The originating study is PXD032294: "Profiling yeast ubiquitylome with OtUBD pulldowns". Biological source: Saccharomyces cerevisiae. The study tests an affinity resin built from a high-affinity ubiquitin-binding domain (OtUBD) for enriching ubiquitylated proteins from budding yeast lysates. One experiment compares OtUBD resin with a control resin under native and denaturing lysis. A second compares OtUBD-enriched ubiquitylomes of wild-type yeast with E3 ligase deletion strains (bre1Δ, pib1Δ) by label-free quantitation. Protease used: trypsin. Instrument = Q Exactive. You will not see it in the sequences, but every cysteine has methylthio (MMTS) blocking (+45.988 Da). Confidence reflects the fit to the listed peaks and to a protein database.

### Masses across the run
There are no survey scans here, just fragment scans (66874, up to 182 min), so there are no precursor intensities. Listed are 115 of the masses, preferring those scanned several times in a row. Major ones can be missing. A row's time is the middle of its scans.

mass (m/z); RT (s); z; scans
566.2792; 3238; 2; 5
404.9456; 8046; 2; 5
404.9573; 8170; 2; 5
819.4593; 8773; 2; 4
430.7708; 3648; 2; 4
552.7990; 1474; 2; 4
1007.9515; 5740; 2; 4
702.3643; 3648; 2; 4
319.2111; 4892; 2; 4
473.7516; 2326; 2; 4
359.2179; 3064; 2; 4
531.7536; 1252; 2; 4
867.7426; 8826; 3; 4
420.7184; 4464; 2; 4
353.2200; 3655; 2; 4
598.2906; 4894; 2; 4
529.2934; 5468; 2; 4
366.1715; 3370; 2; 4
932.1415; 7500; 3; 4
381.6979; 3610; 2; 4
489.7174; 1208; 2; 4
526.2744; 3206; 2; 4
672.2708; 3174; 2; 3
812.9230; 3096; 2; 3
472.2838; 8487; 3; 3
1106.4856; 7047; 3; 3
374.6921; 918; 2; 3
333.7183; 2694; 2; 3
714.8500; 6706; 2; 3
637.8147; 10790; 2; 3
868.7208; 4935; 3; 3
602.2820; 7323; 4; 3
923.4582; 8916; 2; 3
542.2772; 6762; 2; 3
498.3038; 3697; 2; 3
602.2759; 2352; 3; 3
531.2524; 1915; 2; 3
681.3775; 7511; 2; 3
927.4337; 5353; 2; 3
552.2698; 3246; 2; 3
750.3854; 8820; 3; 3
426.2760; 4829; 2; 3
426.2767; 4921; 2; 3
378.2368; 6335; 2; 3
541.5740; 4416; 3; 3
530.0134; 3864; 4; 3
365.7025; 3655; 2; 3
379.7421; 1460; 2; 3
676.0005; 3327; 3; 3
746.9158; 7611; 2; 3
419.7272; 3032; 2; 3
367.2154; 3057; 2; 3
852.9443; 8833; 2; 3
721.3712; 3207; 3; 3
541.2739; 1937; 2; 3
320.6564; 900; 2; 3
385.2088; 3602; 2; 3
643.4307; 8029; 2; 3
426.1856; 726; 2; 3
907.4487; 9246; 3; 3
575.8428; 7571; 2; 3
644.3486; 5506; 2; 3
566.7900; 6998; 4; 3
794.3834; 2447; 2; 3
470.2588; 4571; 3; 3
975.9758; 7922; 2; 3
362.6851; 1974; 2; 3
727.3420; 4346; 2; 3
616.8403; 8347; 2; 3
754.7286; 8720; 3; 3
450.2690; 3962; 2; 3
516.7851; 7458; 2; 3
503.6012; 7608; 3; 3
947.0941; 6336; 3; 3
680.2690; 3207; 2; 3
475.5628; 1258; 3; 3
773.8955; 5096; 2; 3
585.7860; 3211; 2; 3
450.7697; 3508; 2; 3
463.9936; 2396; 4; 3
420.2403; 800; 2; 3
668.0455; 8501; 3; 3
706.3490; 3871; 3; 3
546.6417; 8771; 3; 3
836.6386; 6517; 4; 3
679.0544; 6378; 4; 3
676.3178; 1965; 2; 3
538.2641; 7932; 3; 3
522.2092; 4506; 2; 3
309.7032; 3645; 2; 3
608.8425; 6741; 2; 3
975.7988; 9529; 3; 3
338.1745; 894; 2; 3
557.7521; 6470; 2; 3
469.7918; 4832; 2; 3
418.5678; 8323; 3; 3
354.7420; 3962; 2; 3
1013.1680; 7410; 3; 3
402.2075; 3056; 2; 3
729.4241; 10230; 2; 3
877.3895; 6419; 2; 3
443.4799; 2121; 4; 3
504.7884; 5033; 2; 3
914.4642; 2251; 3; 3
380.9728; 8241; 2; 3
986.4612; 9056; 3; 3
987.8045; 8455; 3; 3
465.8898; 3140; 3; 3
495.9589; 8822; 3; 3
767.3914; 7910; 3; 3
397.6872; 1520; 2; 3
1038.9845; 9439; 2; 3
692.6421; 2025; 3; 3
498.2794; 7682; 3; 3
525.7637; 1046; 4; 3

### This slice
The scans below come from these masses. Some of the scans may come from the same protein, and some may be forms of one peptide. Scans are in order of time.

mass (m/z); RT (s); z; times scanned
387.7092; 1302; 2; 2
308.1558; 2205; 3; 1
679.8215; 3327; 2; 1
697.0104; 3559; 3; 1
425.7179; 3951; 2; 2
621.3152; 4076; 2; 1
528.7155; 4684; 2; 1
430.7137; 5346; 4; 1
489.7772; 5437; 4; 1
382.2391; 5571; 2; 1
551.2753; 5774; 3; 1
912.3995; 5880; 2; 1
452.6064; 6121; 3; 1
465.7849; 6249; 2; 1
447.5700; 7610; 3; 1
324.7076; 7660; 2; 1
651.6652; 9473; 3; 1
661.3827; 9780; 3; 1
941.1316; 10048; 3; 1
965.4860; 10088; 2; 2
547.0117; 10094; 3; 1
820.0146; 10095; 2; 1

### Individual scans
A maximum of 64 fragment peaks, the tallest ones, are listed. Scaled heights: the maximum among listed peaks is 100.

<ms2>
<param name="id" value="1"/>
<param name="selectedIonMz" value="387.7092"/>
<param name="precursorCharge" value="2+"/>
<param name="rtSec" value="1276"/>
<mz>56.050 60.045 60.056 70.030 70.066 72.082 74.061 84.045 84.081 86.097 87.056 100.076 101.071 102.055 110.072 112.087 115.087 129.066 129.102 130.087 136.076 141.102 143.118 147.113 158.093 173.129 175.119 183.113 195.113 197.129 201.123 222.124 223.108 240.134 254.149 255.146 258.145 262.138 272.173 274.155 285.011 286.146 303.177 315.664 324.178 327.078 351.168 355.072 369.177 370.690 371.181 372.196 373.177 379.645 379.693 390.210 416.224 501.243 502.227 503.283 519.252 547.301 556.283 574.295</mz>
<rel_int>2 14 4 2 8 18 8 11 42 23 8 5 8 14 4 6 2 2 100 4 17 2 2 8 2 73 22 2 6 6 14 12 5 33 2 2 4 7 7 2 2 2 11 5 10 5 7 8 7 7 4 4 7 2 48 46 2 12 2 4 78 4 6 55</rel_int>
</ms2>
Proposed peptide: TVGTSGPR
How sure: 0.98
Protein: Phospholipid-transporting ATPase DNF1 (DNF1, P32660)
Peak labels:
| m/z | ion |
|---|---|
| 60.045 | S immonium |
| 70.066 | P immonium |
| 72.082 | V immonium |
| 74.061 | a1 |
| 112.087 | R-NH3 immonium |
| 158.093 | y1-NH3 |
| 173.129 | a2 |
| 175.119 | y1 |
| 183.113 | b2-H2O |
| 201.123 | b2 |
| 240.134 | b3-H2O |
| 255.146 | y2-NH3 |
| 258.145 | b3 |
| 272.173 | y2 |
| 416.224 | y4 |
| 556.283 | y6-H2O |
| 574.295 | y6 |

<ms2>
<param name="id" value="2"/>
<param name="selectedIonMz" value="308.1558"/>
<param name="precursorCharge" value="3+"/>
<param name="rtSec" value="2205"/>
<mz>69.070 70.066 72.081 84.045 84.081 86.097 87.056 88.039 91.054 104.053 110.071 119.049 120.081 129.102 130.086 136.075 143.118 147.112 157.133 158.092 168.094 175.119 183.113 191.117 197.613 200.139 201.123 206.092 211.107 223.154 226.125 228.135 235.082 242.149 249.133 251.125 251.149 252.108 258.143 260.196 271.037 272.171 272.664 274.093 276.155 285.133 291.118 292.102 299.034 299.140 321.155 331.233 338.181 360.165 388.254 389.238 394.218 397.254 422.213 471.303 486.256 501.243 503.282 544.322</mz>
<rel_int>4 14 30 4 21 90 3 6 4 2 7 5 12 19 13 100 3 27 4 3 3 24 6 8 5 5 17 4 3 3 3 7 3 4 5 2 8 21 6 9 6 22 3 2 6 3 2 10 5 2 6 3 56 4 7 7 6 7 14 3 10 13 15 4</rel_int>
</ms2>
Proposed peptide: NHGLYYR
How sure: 0.90
Protein: Beta-glucan synthesis-associated protein KRE6 (KRE6, P32486)
Peak labels:
| m/z | ion |
|---|---|
| 86.097 | L/I immonium |
| 87.056 | a1 |
| 110.071 | H immonium |
| 136.075 | Y immonium |
| 158.092 | y1-NH3 |
| 175.119 | y1 |
| 235.082 | b2-NH3 |
| 251.125 | y3++ |
| 252.108 | b2 |
| 291.118 | b3-H2O |
| 292.102 | b3-NH3 |
| 321.155 | y2-NH3 |
| 338.181 | y2 |
| 394.218 | a4 |
| 422.213 | b4 |
| 501.243 | y3 |

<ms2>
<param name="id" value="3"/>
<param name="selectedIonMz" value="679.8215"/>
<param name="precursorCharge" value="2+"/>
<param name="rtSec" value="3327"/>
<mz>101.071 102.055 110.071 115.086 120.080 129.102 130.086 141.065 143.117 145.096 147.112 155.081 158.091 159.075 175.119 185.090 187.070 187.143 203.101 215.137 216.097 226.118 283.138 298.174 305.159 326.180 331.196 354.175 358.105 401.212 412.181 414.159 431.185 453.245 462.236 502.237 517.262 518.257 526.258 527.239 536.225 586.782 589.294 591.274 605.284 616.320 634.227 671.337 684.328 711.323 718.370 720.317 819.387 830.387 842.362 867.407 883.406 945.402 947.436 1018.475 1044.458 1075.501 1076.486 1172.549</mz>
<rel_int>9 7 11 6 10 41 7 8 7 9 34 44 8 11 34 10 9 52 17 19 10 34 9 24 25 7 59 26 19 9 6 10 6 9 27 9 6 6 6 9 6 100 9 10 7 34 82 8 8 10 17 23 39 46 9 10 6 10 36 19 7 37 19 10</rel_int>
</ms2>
Proposed peptide: GEPGAGAVEEMPSK
How sure: 0.90
Protein: Protein HGH1 (HGH1, P48362)
Peak labels:
| m/z | ion |
|---|---|
| 102.055 | E immonium |
| 129.102 | y1-H2O |
| 130.086 | y1-NH3 |
| 147.112 | y1 |
| 159.075 | a2 |
| 187.070 | b2 |
| 226.118 | PGA internal |
| 283.138 | PGAG internal |
| 331.196 | y3 |
| 354.175 | PGAGA internal |
| 412.181 | b5 |
| 453.245 | PGAGAV internal |
| 462.236 | y4 |
| 586.782 | y12++ |
| 591.274 | y5 |
| 720.317 | y6 |
| 819.387 | y7 |
| 947.436 | y9 |
| 1018.475 | y10 |
| 1075.501 | y11 |
| 1172.549 | y12 |

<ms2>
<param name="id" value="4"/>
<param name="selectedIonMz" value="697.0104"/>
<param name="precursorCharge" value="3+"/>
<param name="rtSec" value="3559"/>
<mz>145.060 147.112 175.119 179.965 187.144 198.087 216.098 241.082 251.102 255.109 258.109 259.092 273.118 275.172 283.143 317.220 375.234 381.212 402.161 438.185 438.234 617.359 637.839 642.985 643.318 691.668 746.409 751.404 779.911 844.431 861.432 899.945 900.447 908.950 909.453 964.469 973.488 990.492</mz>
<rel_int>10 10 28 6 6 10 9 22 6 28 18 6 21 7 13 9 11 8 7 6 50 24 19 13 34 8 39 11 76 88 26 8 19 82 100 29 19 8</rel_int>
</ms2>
Proposed peptide: GSQEEGNLRKEDELELSR
How sure: 0.99
Protein: AP-3 complex subunit delta (APL5, Q08951)
Peak labels:
| m/z | ion |
|---|---|
| 145.060 | b2 |
| 175.119 | y1 |
| 198.087 | SQ-H2O internal |
| 216.098 | SQ internal |
| 241.082 | EE-H2O internal |
| 255.109 | b3-H2O |
| 258.109 | QE internal |
| 259.092 | EE internal |
| 273.118 | b3 |
| 375.234 | y3 |
| 402.161 | b4 |
| 617.359 | y5 |
| 637.839 | y10++ |
| 746.409 | y6 |
| 751.404 | y12++ |
| 779.911 | y13++ |
| 844.431 | y14++ |
| 861.432 | y7 |
| 899.945 | y15-H2O++ |
| 900.447 | y15-NH3++ |
| 908.950 | y15++ |
| 909.453 | y15++ 13C |
| 964.469 | y16-NH3++ |

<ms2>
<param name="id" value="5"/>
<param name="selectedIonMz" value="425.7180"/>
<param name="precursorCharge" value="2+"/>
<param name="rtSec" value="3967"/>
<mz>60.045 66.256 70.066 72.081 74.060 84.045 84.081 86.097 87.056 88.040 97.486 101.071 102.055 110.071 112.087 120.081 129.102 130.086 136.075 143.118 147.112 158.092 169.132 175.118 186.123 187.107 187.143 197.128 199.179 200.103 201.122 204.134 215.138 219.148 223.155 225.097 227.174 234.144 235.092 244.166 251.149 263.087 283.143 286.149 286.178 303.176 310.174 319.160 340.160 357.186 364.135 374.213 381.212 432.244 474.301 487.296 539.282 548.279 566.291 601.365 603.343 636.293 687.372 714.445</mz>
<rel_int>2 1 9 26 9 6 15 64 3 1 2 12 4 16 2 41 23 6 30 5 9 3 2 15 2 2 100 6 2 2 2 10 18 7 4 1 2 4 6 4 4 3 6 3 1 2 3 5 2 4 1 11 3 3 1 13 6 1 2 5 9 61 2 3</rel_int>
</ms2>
Proposed peptide: TLCLAQR
How sure: 0.50
Other candidates: TLCIAQR (0.50)
The sequence fits with Ile and with Leu.
Protein: Phospholipid-transporting ATPase DNF1 (DNF1, P32660) (or a close relative)
Peak labels (top candidate):
| m/z | ion |
|---|---|
| 74.060 | a1 |
| 84.045 | Q-NH3 immonium |
| 86.097 | L/I immonium |
| 101.071 | Q immonium |
| 112.087 | R-NH3 immonium |
| 158.092 | y1-NH3 |
| 175.118 | y1 |
| 187.143 | a2 |
| 197.128 | b2-H2O |
| 200.103 | AQ internal |
| 215.138 | b2 |
| 235.092 | LC-CO internal |
| 263.087 | LC internal |
| 286.149 | y2-NH3 |
| 303.176 | y2 |
| 357.186 | y3-NH3 |
| 364.135 | b3 |
| 374.213 | y3 |
| 487.296 | y4 |
| 636.293 | y5 |

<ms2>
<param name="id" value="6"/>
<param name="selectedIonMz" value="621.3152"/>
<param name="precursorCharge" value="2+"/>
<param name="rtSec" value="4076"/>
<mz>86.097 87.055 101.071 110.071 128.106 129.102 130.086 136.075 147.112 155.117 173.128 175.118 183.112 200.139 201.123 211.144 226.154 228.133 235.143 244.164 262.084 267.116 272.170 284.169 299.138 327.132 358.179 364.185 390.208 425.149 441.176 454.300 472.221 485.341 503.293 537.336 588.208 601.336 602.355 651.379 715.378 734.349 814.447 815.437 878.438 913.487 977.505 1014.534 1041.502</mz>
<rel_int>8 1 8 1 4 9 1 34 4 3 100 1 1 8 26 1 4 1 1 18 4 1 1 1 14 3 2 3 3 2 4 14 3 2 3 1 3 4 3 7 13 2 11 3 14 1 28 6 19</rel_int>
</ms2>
Proposed peptide: TVYYNM[Oxidation]PLPK
How sure: 0.99
Protein: Phospholipid-transporting ATPase DNF1 (DNF1, P32660)
Peak labels:
| m/z | ion |
|---|---|
| 86.097 | L/I immonium |
| 87.055 | N immonium |
| 129.102 | y1-H2O |
| 130.086 | y1-NH3 |
| 136.075 | Y immonium |
| 147.112 | y1 |
| 173.128 | a2 |
| 183.112 | b2-H2O |
| 201.123 | b2 |
| 211.144 | PL internal |
| 226.154 | y2-H2O |
| 244.164 | y2 |
| 262.084 | NM[Oxidation] internal |
| 299.138 | YY-CO internal |
| 327.132 | YY internal |
| 358.179 | M[Oxidation]PL internal |
| 364.185 | b3 |
| 425.149 | YNM[Oxidation] internal |
| 441.176 | YYN internal |
| 454.300 | y4 |
| 472.221 | NM[Oxidation]PL internal |
| 537.336 | y5-CH4SO |
| 588.208 | YYNM[Oxidation] internal |
| 601.336 | y5 |
| 651.379 | y6-CH4SO |
| 715.378 | y6 |
| 814.447 | y7-CH4SO |
| 878.438 | y7 |
| 977.505 | y8-CH4SO |
| 1041.502 | y8 |

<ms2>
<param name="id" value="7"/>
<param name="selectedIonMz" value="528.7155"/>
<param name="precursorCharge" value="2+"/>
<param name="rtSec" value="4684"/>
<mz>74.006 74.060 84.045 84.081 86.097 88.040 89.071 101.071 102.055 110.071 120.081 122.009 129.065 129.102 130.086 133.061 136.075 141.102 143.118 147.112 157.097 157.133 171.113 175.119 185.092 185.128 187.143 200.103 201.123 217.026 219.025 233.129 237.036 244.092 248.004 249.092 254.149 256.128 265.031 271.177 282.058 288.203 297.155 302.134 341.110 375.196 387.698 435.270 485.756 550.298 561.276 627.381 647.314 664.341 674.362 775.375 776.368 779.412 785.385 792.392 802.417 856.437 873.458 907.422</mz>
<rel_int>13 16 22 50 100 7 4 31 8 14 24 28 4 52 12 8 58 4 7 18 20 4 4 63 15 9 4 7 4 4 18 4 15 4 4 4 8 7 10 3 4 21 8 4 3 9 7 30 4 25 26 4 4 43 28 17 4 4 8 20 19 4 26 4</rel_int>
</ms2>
Proposed peptide: CDQNDFLR
How sure: 0.99
Protein: Dimethyladenosine transferase (DIM1, P41819)
Peak labels:
| m/z | ion |
|---|---|
| 84.045 | Q-NH3 immonium |
| 86.097 | L/I immonium |
| 88.040 | D immonium |
| 101.071 | Q immonium |
| 120.081 | F immonium |
| 122.009 | a1 |
| 175.119 | y1 |
| 237.036 | a2 |
| 244.092 | DQ internal |
| 265.031 | b2 |
| 271.177 | y2-NH3 |
| 288.203 | y2 |
| 387.698 | y6-H2O++ |
| 435.270 | y3 |
| 550.298 | y4 |
| 647.314 | y5-NH3 |
| 664.341 | y5 |
| 775.375 | y6-NH3 |
| 792.392 | y6 |
| 907.422 | y7 |

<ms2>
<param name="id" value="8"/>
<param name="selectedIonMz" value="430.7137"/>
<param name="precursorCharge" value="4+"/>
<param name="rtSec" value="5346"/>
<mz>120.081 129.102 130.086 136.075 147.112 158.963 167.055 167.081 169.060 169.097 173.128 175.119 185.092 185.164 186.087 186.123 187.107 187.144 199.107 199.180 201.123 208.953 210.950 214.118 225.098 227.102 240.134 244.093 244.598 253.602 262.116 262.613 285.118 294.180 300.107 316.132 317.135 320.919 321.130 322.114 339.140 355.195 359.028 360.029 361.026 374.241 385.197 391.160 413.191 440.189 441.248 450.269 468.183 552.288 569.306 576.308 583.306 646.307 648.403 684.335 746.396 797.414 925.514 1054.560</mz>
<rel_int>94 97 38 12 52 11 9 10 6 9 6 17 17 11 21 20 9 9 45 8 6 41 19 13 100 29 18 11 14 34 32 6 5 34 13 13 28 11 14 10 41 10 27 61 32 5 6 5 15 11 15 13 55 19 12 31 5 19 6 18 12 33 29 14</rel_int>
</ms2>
Proposed peptide: SHNETPEKLDQFFK
How sure: 0.99
Protein: AP-3 complex subunit delta (APL5, Q08951)
Peak labels:
| m/z | ion |
|---|---|
| 120.081 | F immonium |
| 129.102 | y1-H2O |
| 130.086 | y1-NH3 |
| 147.112 | y1 |
| 199.107 | TP internal |
| 225.098 | b2 |
| 227.102 | PE internal |
| 244.093 | NE internal |
| 285.118 | b5++ |
| 294.180 | y2 |
| 321.130 | b3-H2O |
| 322.114 | b3-NH3 |
| 339.140 | b3 |
| 355.195 | PEK internal |
| 391.160 | DQF internal |
| 440.189 | a4 |
| 441.248 | y3 |
| 468.183 | b4 |
| 569.306 | y4 |
| 576.308 | y9++ |
| 583.306 | PEKLD internal |
| 684.335 | y5 |
| 797.414 | y6 |
| 925.514 | y7 |
| 1054.560 | y8 |

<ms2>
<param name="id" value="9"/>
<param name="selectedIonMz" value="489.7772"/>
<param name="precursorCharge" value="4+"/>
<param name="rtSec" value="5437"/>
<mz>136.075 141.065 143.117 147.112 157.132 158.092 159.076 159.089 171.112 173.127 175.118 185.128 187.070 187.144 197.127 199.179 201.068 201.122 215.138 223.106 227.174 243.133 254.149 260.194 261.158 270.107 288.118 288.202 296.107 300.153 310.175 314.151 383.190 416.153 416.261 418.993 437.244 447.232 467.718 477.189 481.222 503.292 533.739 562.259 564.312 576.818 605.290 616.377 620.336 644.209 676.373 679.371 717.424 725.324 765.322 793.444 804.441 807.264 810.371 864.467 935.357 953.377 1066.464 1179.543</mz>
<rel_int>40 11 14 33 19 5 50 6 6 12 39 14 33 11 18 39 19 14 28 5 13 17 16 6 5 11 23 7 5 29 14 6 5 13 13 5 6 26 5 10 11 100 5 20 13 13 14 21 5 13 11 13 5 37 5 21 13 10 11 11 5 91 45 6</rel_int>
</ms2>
Proposed peptide: LKDNRPLLSDSTISQLR
How sure: 0.90
Protein: Cullin-associated NEDD8-dissociated protein 1 homolog (LAG2, Q92325)
Peak labels:
| m/z | ion |
|---|---|
| 158.092 | y1-NH3 |
| 175.118 | y1 |
| 288.202 | y2 |
| 416.261 | y3 |
| 503.292 | y4 |
| 576.818 | b10++ |
| 616.377 | y5 |
| 620.336 | b11++ |
| 717.424 | y6 |

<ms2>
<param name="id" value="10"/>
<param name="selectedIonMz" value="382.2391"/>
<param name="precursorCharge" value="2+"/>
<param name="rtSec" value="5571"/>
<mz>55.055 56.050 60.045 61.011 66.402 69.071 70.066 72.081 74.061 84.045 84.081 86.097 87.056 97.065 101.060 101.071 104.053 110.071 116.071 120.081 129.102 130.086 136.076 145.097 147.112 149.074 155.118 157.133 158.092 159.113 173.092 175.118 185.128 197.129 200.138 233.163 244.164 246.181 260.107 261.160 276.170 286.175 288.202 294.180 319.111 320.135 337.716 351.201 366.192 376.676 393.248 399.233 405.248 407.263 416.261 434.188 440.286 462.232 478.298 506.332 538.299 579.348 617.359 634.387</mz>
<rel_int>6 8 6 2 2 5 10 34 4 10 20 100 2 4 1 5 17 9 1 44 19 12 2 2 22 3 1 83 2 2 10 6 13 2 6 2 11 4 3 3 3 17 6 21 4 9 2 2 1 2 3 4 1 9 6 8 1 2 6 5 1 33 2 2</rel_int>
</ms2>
Proposed peptide: AITALFK
How sure: 0.99
Protein: AP-3 complex subunit delta (APL5, Q08951)
Peak labels:
| m/z | ion |
|---|---|
| 74.061 | T immonium |
| 84.081 | K-NH3 immonium |
| 86.097 | L/I immonium |
| 120.081 | F immonium |
| 129.102 | y1-H2O |
| 130.086 | y1-NH3 |
| 145.097 | TA-CO internal |
| 147.112 | y1 |
| 157.133 | a2 |
| 173.092 | TA internal |
| 185.128 | b2 |
| 233.163 | LF-CO internal |
| 261.160 | LF internal |
| 276.170 | y2-H2O |
| 286.175 | b3 |
| 294.180 | y2 |
| 337.716 | y6-H2O++ |
| 407.263 | y3 |
| 478.298 | y4 |
| 579.348 | y5 |
| 617.359 | b6 |

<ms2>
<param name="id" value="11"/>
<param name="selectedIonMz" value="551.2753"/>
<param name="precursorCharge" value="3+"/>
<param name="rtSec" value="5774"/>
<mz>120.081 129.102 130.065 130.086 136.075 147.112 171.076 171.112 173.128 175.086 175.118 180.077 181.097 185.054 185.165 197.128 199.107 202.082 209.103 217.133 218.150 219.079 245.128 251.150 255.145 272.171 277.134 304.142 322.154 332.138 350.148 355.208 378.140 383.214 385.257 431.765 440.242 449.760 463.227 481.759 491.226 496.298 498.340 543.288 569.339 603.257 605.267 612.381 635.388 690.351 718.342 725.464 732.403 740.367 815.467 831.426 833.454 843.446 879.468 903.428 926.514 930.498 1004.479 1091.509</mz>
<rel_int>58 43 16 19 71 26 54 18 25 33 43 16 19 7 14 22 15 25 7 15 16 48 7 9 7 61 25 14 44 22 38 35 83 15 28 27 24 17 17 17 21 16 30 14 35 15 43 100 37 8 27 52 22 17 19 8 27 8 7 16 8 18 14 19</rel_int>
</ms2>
Proposed peptide: W[Oxidation]FVGDTPTYTIHAK
How sure: 0.75
Other candidates: none of these (0.25)
Protein: Beta-glucan synthesis-associated protein KRE6 (KRE6, P32486), if the peptide is right
Peak labels:
| m/z | ion |
|---|---|
| 120.081 | F immonium |
| 129.102 | y1-H2O |
| 130.086 | y1-NH3 |
| 136.075 | Y immonium |
| 147.112 | y1 |
| 175.086 | a1 |
| 218.150 | y2 |
| 322.154 | a2 |
| 332.138 | b2-H2O |
| 350.148 | b2 |
| 355.208 | y3 |
| 569.339 | y5 |
| 603.257 | b5-H2O |
| 732.403 | y6 |
| 833.454 | y7 |
| 930.498 | y8 |

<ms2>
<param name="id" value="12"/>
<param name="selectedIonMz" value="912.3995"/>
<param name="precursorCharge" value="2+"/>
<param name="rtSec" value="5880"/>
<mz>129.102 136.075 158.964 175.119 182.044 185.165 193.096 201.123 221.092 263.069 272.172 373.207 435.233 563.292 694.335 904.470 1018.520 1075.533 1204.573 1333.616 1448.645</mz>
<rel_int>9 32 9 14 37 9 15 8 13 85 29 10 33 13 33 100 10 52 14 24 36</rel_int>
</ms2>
Proposed peptide: DM[Oxidation]IDEEGNPIMQYPR
How sure: 0.99
Protein: Phospholipid-transporting ATPase DNF1 (DNF1, P32660)
Peak labels:
| m/z | ion |
|---|---|
| 136.075 | Y immonium |
| 175.119 | y1 |
| 263.069 | b2 |
| 272.172 | y2 |
| 435.233 | y3 |
| 563.292 | y4 |
| 694.335 | y5 |
| 904.470 | y7 |
| 1018.520 | y8 |
| 1075.533 | y9 |
| 1204.573 | y10 |
| 1333.616 | y11 |
| 1448.645 | y12 |

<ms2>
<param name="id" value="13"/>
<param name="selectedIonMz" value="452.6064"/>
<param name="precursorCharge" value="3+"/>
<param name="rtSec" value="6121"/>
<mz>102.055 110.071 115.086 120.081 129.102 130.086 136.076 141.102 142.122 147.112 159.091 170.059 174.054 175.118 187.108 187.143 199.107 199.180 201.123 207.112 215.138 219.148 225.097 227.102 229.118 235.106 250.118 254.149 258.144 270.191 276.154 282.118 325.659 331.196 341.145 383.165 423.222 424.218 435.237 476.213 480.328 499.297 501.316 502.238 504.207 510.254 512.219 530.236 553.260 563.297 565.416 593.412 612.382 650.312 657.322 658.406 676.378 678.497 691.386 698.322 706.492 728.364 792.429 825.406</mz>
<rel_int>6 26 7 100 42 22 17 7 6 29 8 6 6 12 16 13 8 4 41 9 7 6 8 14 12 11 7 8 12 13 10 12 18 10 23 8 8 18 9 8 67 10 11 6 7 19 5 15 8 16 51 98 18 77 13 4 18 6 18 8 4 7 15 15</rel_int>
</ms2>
Proposed peptide: RIPIIIPENYK
How sure: 0.99
Protein: AP-3 complex subunit delta (APL5, Q08951)
Peak labels:
| m/z | ion |
|---|---|
| 102.055 | E immonium |
| 129.102 | y1-H2O |
| 130.086 | y1-NH3 |
| 136.076 | Y immonium |
| 147.112 | y1 |
| 175.118 | b3-H2O++ |
| 270.191 | b2 |
| 325.659 | y5++ |
| 341.145 | PEN internal |
| 424.218 | y3 |
| 480.328 | b4 |
| 504.207 | PENY internal |
| 553.260 | y4 |
| 565.416 | a5 |
| 593.412 | b5 |
| 650.312 | y5 |
| 678.497 | a6 |
| 706.492 | b6 |
Likely interfering peptide: TGSHFPAFSFEK/3 at m/z 452.22, with y2 276.154, b4 383.165, y3 423.222, y4 510.254, b5 530.236, y5 657.322, b7 698.322, y6 728.364, y7 825.406

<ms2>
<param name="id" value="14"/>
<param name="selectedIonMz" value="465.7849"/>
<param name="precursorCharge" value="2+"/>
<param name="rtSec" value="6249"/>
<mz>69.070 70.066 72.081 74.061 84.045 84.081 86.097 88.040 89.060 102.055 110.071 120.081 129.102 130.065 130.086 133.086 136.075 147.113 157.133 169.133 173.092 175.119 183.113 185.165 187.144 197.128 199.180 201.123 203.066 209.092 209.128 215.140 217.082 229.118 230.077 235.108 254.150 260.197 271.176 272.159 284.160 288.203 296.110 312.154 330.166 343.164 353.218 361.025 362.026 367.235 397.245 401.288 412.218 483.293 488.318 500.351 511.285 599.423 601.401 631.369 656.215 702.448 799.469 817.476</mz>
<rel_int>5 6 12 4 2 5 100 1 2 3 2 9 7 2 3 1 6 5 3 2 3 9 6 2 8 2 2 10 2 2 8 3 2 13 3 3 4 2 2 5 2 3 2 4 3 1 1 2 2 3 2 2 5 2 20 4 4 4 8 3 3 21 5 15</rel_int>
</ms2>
Proposed peptide: IDTISLLR
How sure: 0.99
Protein: Uncharacterized membrane protein YGL140C (YGL140C, P53120)
Peak labels:
| m/z | ion |
|---|---|
| 74.061 | T immonium |
| 86.097 | L/I immonium |
| 88.040 | D immonium |
| 175.119 | y1 |
| 187.144 | TI-CO internal |
| 197.128 | TI-H2O internal |
| 201.123 | a2 |
| 215.140 | TI internal |
| 217.082 | DT internal |
| 229.118 | b2 |
| 271.176 | y2-NH3 |
| 288.203 | y2 |
| 312.154 | b3-H2O |
| 330.166 | b3 |
| 401.288 | y3 |
| 488.318 | y4 |
| 601.401 | y5 |
| 702.448 | y6 |
| 799.469 | y7-H2O |
| 817.476 | y7 |

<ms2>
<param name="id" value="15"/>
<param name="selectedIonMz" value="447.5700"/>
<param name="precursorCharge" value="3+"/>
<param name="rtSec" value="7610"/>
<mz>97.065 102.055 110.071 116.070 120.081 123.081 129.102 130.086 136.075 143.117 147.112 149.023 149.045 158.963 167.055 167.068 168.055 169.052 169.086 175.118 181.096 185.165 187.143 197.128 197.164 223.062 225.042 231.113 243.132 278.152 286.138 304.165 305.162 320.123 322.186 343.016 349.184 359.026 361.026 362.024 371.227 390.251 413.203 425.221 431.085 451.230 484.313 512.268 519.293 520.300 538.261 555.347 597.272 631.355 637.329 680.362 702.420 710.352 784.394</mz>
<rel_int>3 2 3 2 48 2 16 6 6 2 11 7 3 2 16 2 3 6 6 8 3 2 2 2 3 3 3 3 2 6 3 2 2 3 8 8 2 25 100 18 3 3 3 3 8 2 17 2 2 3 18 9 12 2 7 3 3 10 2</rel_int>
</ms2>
Proposed peptide: KLEIM[Oxidation]LGDFMK
How sure: 0.99
Protein: Dimethyladenosine transferase (DIM1, P41819)
Peak labels:
| m/z | ion |
|---|---|
| 102.055 | E immonium |
| 120.081 | F immonium |
| 129.102 | y1-H2O |
| 130.086 | y1-NH3 |
| 147.112 | y1 |
| 278.152 | y2 |
| 286.138 | LGD internal |
| 320.123 | GDF internal |
| 371.227 | b3 |
| 425.221 | y3 |
| 484.313 | b4 |
| 597.272 | y5 |
| 631.355 | b5 |
| 710.352 | y6 |

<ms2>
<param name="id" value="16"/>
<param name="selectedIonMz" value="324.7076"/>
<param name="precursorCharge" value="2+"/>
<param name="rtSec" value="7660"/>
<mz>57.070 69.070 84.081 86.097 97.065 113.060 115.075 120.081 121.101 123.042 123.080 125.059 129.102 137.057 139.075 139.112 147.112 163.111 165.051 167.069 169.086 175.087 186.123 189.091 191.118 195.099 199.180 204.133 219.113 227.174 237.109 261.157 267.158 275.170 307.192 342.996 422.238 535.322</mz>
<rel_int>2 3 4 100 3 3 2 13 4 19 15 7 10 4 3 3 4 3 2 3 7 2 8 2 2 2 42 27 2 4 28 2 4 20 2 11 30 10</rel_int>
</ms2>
Proposed peptide: unassigned

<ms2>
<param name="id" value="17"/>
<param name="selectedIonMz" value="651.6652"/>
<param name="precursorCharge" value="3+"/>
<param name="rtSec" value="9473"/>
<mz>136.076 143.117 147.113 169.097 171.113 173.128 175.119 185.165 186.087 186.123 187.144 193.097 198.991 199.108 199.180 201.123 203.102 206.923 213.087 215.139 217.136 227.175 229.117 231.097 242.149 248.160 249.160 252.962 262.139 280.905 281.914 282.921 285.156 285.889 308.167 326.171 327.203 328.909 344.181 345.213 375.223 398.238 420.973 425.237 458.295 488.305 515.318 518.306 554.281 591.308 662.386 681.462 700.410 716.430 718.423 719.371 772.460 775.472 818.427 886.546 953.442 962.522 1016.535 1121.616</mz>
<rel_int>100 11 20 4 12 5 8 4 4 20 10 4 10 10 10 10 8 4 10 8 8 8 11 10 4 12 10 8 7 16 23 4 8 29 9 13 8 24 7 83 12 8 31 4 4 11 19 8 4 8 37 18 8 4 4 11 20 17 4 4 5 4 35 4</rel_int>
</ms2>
Proposed peptide: ETLVEYDYYLFGIPTK with an M+2 precursor
How sure: 0.99
Protein: Protein RFS1 (RFS1, P38234)
Peak labels:
| m/z | ion |
|---|---|
| 136.076 | Y immonium |
| 143.117 | GI-CO internal |
| 147.113 | y1 |
| 171.113 | GI internal |
| 187.144 | TL-CO internal |
| 199.108 | PT internal |
| 201.123 | VE-CO internal |
| 203.102 | a2 |
| 213.087 | b2-H2O |
| 215.139 | TL internal |
| 229.117 | VE internal |
| 231.097 | b2 |
| 248.160 | y2 |
| 249.160 | y5-H2O++ |
| 326.171 | b3-H2O |
| 327.203 | y3-H2O |
| 344.181 | b3 |
| 345.213 | y3 |
| 425.237 | b4-H2O |
| 458.295 | y4 |
| 515.318 | y5 |
| 554.281 | b5-H2O |
| 662.386 | y6 |
| 775.472 | y7 |

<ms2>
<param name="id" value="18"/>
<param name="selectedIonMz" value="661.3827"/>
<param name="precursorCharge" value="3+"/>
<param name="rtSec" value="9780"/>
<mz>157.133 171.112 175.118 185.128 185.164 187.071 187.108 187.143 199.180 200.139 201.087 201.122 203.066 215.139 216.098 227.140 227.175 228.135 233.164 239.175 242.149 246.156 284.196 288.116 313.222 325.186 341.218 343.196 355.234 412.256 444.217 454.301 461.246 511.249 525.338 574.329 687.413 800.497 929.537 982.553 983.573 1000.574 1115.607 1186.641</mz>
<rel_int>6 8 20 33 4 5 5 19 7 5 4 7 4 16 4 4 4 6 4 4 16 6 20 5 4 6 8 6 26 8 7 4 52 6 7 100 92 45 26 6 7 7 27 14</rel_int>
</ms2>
Proposed peptide: IAVAVAGLTADAEILINTAR
How sure: 0.99
Protein: Proteasome subunit alpha type-3 (PRE9, P23638)
Peak labels:
| m/z | ion |
|---|---|
| 157.133 | a2 |
| 171.112 | AV internal |
| 175.118 | y1 |
| 185.128 | b2 |
| 187.071 | AD internal |
| 187.143 | LT-CO internal |
| 199.180 | IL-CO internal |
| 200.139 | IN-CO internal |
| 201.087 | AE internal |
| 215.139 | LT internal |
| 216.098 | NT internal |
| 227.175 | IL internal |
| 228.135 | IN internal |
| 242.149 | AVA internal |
| 246.156 | y2 |
| 284.196 | b3 |
| 288.116 | TAD internal |
| 341.218 | LIN internal |
| 343.196 | AGLT internal |
| 355.234 | b4 |
| 444.217 | y4-NH3 |
| 454.301 | b5 |
| 461.246 | y4 |
| 525.338 | b6 |
| 574.329 | y5 |
| 687.413 | y6 |
| 800.497 | y7 |
| 929.537 | y8 |
| 982.553 | b11 |
| 1000.574 | y9 |
| 1115.607 | y10 |
| 1186.641 | y11 |

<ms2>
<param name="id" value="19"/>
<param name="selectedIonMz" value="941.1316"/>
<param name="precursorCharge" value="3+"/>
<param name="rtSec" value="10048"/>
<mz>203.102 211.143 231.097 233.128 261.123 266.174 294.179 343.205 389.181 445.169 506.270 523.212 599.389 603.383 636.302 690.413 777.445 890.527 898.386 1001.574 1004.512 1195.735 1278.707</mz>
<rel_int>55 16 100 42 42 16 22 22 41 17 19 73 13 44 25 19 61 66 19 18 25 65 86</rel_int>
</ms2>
Proposed peptide: TELPYFDICISNTPYQISSPLVFK
How sure: 0.90
Protein: Dimethyladenosine transferase (DIM1, P41819)
Peak labels:
| m/z | ion |
|---|---|
| 203.102 | a2 |
| 211.143 | LP internal |
| 231.097 | b2 |
| 233.128 | PY-CO internal |
| 261.123 | PY internal |
| 294.179 | y2 |
| 389.181 | PYQ internal |
| 523.212 | PYFD internal |
| 603.383 | y5 |
| 636.302 | PYFDI internal |
| 690.413 | y6 |
| 777.445 | y7 |
| 890.527 | y8 |
| 1278.707 | y11 |

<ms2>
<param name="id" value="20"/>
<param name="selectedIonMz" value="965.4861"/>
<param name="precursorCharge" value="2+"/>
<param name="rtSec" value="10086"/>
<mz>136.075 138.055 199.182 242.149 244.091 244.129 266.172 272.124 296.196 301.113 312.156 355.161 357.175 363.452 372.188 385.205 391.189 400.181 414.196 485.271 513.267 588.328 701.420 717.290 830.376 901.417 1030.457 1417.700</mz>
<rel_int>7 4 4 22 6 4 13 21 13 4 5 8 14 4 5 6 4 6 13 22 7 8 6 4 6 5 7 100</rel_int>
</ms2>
Proposed peptide: LQDGVPDCIELLAEAGIK
How sure: 0.90
Protein: Phospholipid-transporting ATPase DNF1 (DNF1, P32660)
Peak labels:
| m/z | ion |
|---|---|
| 242.149 | b2 |
| 244.091 | QD internal |
| 272.124 | DGV internal |
| 301.113 | QDG internal |
| 312.156 | VPD internal |
| 357.175 | b3 |
| 385.205 | LAEA internal |
| 400.181 | QDGV internal |
| 414.196 | b4 |
| 485.271 | a5 |
| 513.267 | b5 |
| 588.328 | y6 |
| 701.420 | y7 |
| 717.290 | PDCIEL internal |
| 1417.700 | y13 |

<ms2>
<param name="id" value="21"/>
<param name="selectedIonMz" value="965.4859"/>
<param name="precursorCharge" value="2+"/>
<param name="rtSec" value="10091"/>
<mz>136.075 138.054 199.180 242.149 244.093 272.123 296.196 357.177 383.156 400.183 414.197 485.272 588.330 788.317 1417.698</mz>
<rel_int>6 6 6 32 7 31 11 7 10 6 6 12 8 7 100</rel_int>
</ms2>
Same precursor as scan 20 and at about the same time. The peaks in common include that scan's b2, b3, b4, y6 and y13.
Proposed peptide: LQDGVPDCIELLAEAGIK
How sure: 0.90
Protein: Phospholipid-transporting ATPase DNF1 (DNF1, P32660)
Peak labels:
| m/z | ion |
|---|---|
| 242.149 | b2 |
| 244.093 | QD internal |
| 272.123 | DGV internal |
| 357.177 | b3 |
| 400.183 | QDGV internal |
| 414.197 | b4 |
| 588.330 | y6 |
| 1417.698 | y13 |

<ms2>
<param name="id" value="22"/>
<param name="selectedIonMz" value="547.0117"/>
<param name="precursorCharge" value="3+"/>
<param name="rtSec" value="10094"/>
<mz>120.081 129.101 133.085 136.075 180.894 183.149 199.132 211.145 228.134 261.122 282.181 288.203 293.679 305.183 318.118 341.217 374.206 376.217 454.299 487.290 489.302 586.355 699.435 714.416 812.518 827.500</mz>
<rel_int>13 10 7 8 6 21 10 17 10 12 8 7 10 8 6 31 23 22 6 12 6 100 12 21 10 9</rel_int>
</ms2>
Proposed peptide: INLLPYILLPIASAK
How sure: 0.99
Protein: Protein HGH1 (HGH1, P48362)
Peak labels:
| m/z | ion |
|---|---|
| 129.101 | y1-H2O |
| 136.075 | Y immonium |
| 183.149 | LP-CO internal |
| 211.145 | LP internal |
| 228.134 | b2 |
| 261.122 | PY internal |
| 282.181 | PIA internal |
| 293.679 | y6++ |
| 305.183 | y3 |
| 341.217 | b3 |
| 374.206 | LPY internal |
| 376.217 | y4 |
| 454.299 | b4 |
| 487.290 | LLPY internal |
| 489.302 | y5 |
| 586.355 | y6 |
| 699.435 | y7 |
| 714.416 | b6 |
| 812.518 | y8 |
| 827.500 | b7 |

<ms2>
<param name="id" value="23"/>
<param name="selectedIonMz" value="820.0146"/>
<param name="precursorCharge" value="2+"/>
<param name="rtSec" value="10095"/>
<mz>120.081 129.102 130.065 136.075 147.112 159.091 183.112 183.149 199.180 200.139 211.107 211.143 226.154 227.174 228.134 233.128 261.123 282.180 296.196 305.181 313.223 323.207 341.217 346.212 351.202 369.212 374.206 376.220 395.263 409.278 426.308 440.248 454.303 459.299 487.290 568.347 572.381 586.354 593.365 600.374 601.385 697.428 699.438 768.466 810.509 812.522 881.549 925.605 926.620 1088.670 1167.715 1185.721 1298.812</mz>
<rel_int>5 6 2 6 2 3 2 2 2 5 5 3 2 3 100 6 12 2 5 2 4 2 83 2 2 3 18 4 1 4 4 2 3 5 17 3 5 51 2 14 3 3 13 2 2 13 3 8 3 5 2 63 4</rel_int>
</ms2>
The same neutral mass as scan 22, at another charge and at about the same time. Recurring here: that scan's b2, b3, b4, y3, y4, y6, y7 and y8.
Proposed peptide: INLLPYILLPIASAK
How sure: 0.99
Protein: Protein HGH1 (HGH1, P48362)
Peak labels:
| m/z | ion |
|---|---|
| 129.102 | y1-H2O |
| 136.075 | Y immonium |
| 147.112 | y1 |
| 183.149 | LP-CO internal |
| 199.180 | LL-CO internal |
| 200.139 | a2 |
| 211.107 | b2-NH3 |
| 211.143 | LP internal |
| 227.174 | LL internal |
| 228.134 | b2 |
| 233.128 | PY-CO internal |
| 261.123 | PY internal |
| 282.180 | PIA internal |
| 305.181 | y3 |
| 313.223 | a3 |
| 323.207 | b3-H2O |
| 341.217 | b3 |
| 369.212 | PIAS internal |
| 374.206 | LPY internal |
| 376.220 | y4 |
| 395.263 | LPIA internal |
| 426.308 | a4 |
| 440.248 | PIASA internal |
| 454.303 | b4 |
| 487.290 | LLPY internal |
| 568.347 | y6-H2O |
| 586.354 | y6 |
| 593.365 | y11++ |
| 600.374 | PYILL internal |
| 697.428 | PYILLP internal |
| 699.438 | y7 |
| 812.522 | y8 |
| 925.605 | y9 |
| 1088.670 | y10 |
| 1167.715 | y11-H2O |
| 1185.721 | y11 |
| 1298.812 | y12 |

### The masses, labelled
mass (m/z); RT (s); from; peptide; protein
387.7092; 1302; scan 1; TVGTSGPR; DNF1
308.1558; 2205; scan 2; NHGLYYR; KRE6
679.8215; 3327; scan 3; GEPGAGAVEEMPSK; HGH1
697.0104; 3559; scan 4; GSQEEGNLRKEDELELSR; APL5
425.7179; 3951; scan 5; TLCLAQR (I or L uncertain); DNF1 (or a close relative)
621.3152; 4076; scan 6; TVYYNM[Oxidation]PLPK; DNF1
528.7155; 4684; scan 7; CDQNDFLR; DIM1
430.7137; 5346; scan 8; SHNETPEKLDQFFK; APL5
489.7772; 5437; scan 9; LKDNRPLLSDSTISQLR; LAG2
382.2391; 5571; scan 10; AITALFK; APL5
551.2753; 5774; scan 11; W[Oxidation]FVGDTPTYTIHAK (uncertain); KRE6, if the peptide is right
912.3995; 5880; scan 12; DM[Oxidation]IDEEGNPIMQYPR; DNF1
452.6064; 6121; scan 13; RIPIIIPENYK; APL5
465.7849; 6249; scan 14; IDTISLLR; YGL140C
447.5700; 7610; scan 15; KLEIM[Oxidation]LGDFMK; DIM1
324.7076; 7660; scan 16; unassigned; -
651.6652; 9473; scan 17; ETLVEYDYYLFGIPTK with an M+2 precursor; RFS1
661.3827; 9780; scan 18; IAVAVAGLTADAEILINTAR; PRE9
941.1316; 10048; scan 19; TELPYFDICISNTPYQISSPLVFK; DIM1
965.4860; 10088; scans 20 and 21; LQDGVPDCIELLAEAGIK; DNF1
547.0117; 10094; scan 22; INLLPYILLPIASAK; HGH1
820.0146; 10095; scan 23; INLLPYILLPIASAK; HGH1

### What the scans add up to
- Scans 1, 5, 6, 12, 20 and 21: 5 peptides of Phospholipid-transporting ATPase DNF1 (DNF1, P32660). These scans cover residues 169-193, 339-346, 910-916 and 967-984 of its 1571 residues. 1 of the peptides could also come from a close relative.
- Scans 3, 22 and 23: 2 peptides of Protein HGH1 (HGH1, P48362). These scans cover residues 254-268 and 355-368 of its 394 residues.
- Scans 4, 8, 10 and 13: 4 peptides of AP-3 complex subunit delta (APL5, Q08951). These scans cover residues 36-49, 181-187, 415-425 and 856-873 of its 932 residues.
- Scans 7, 15 and 19: 3 peptides of Dimethyladenosine transferase (DIM1, P41819). These scans cover residues 106-140 and 298-305 of its 318 residues.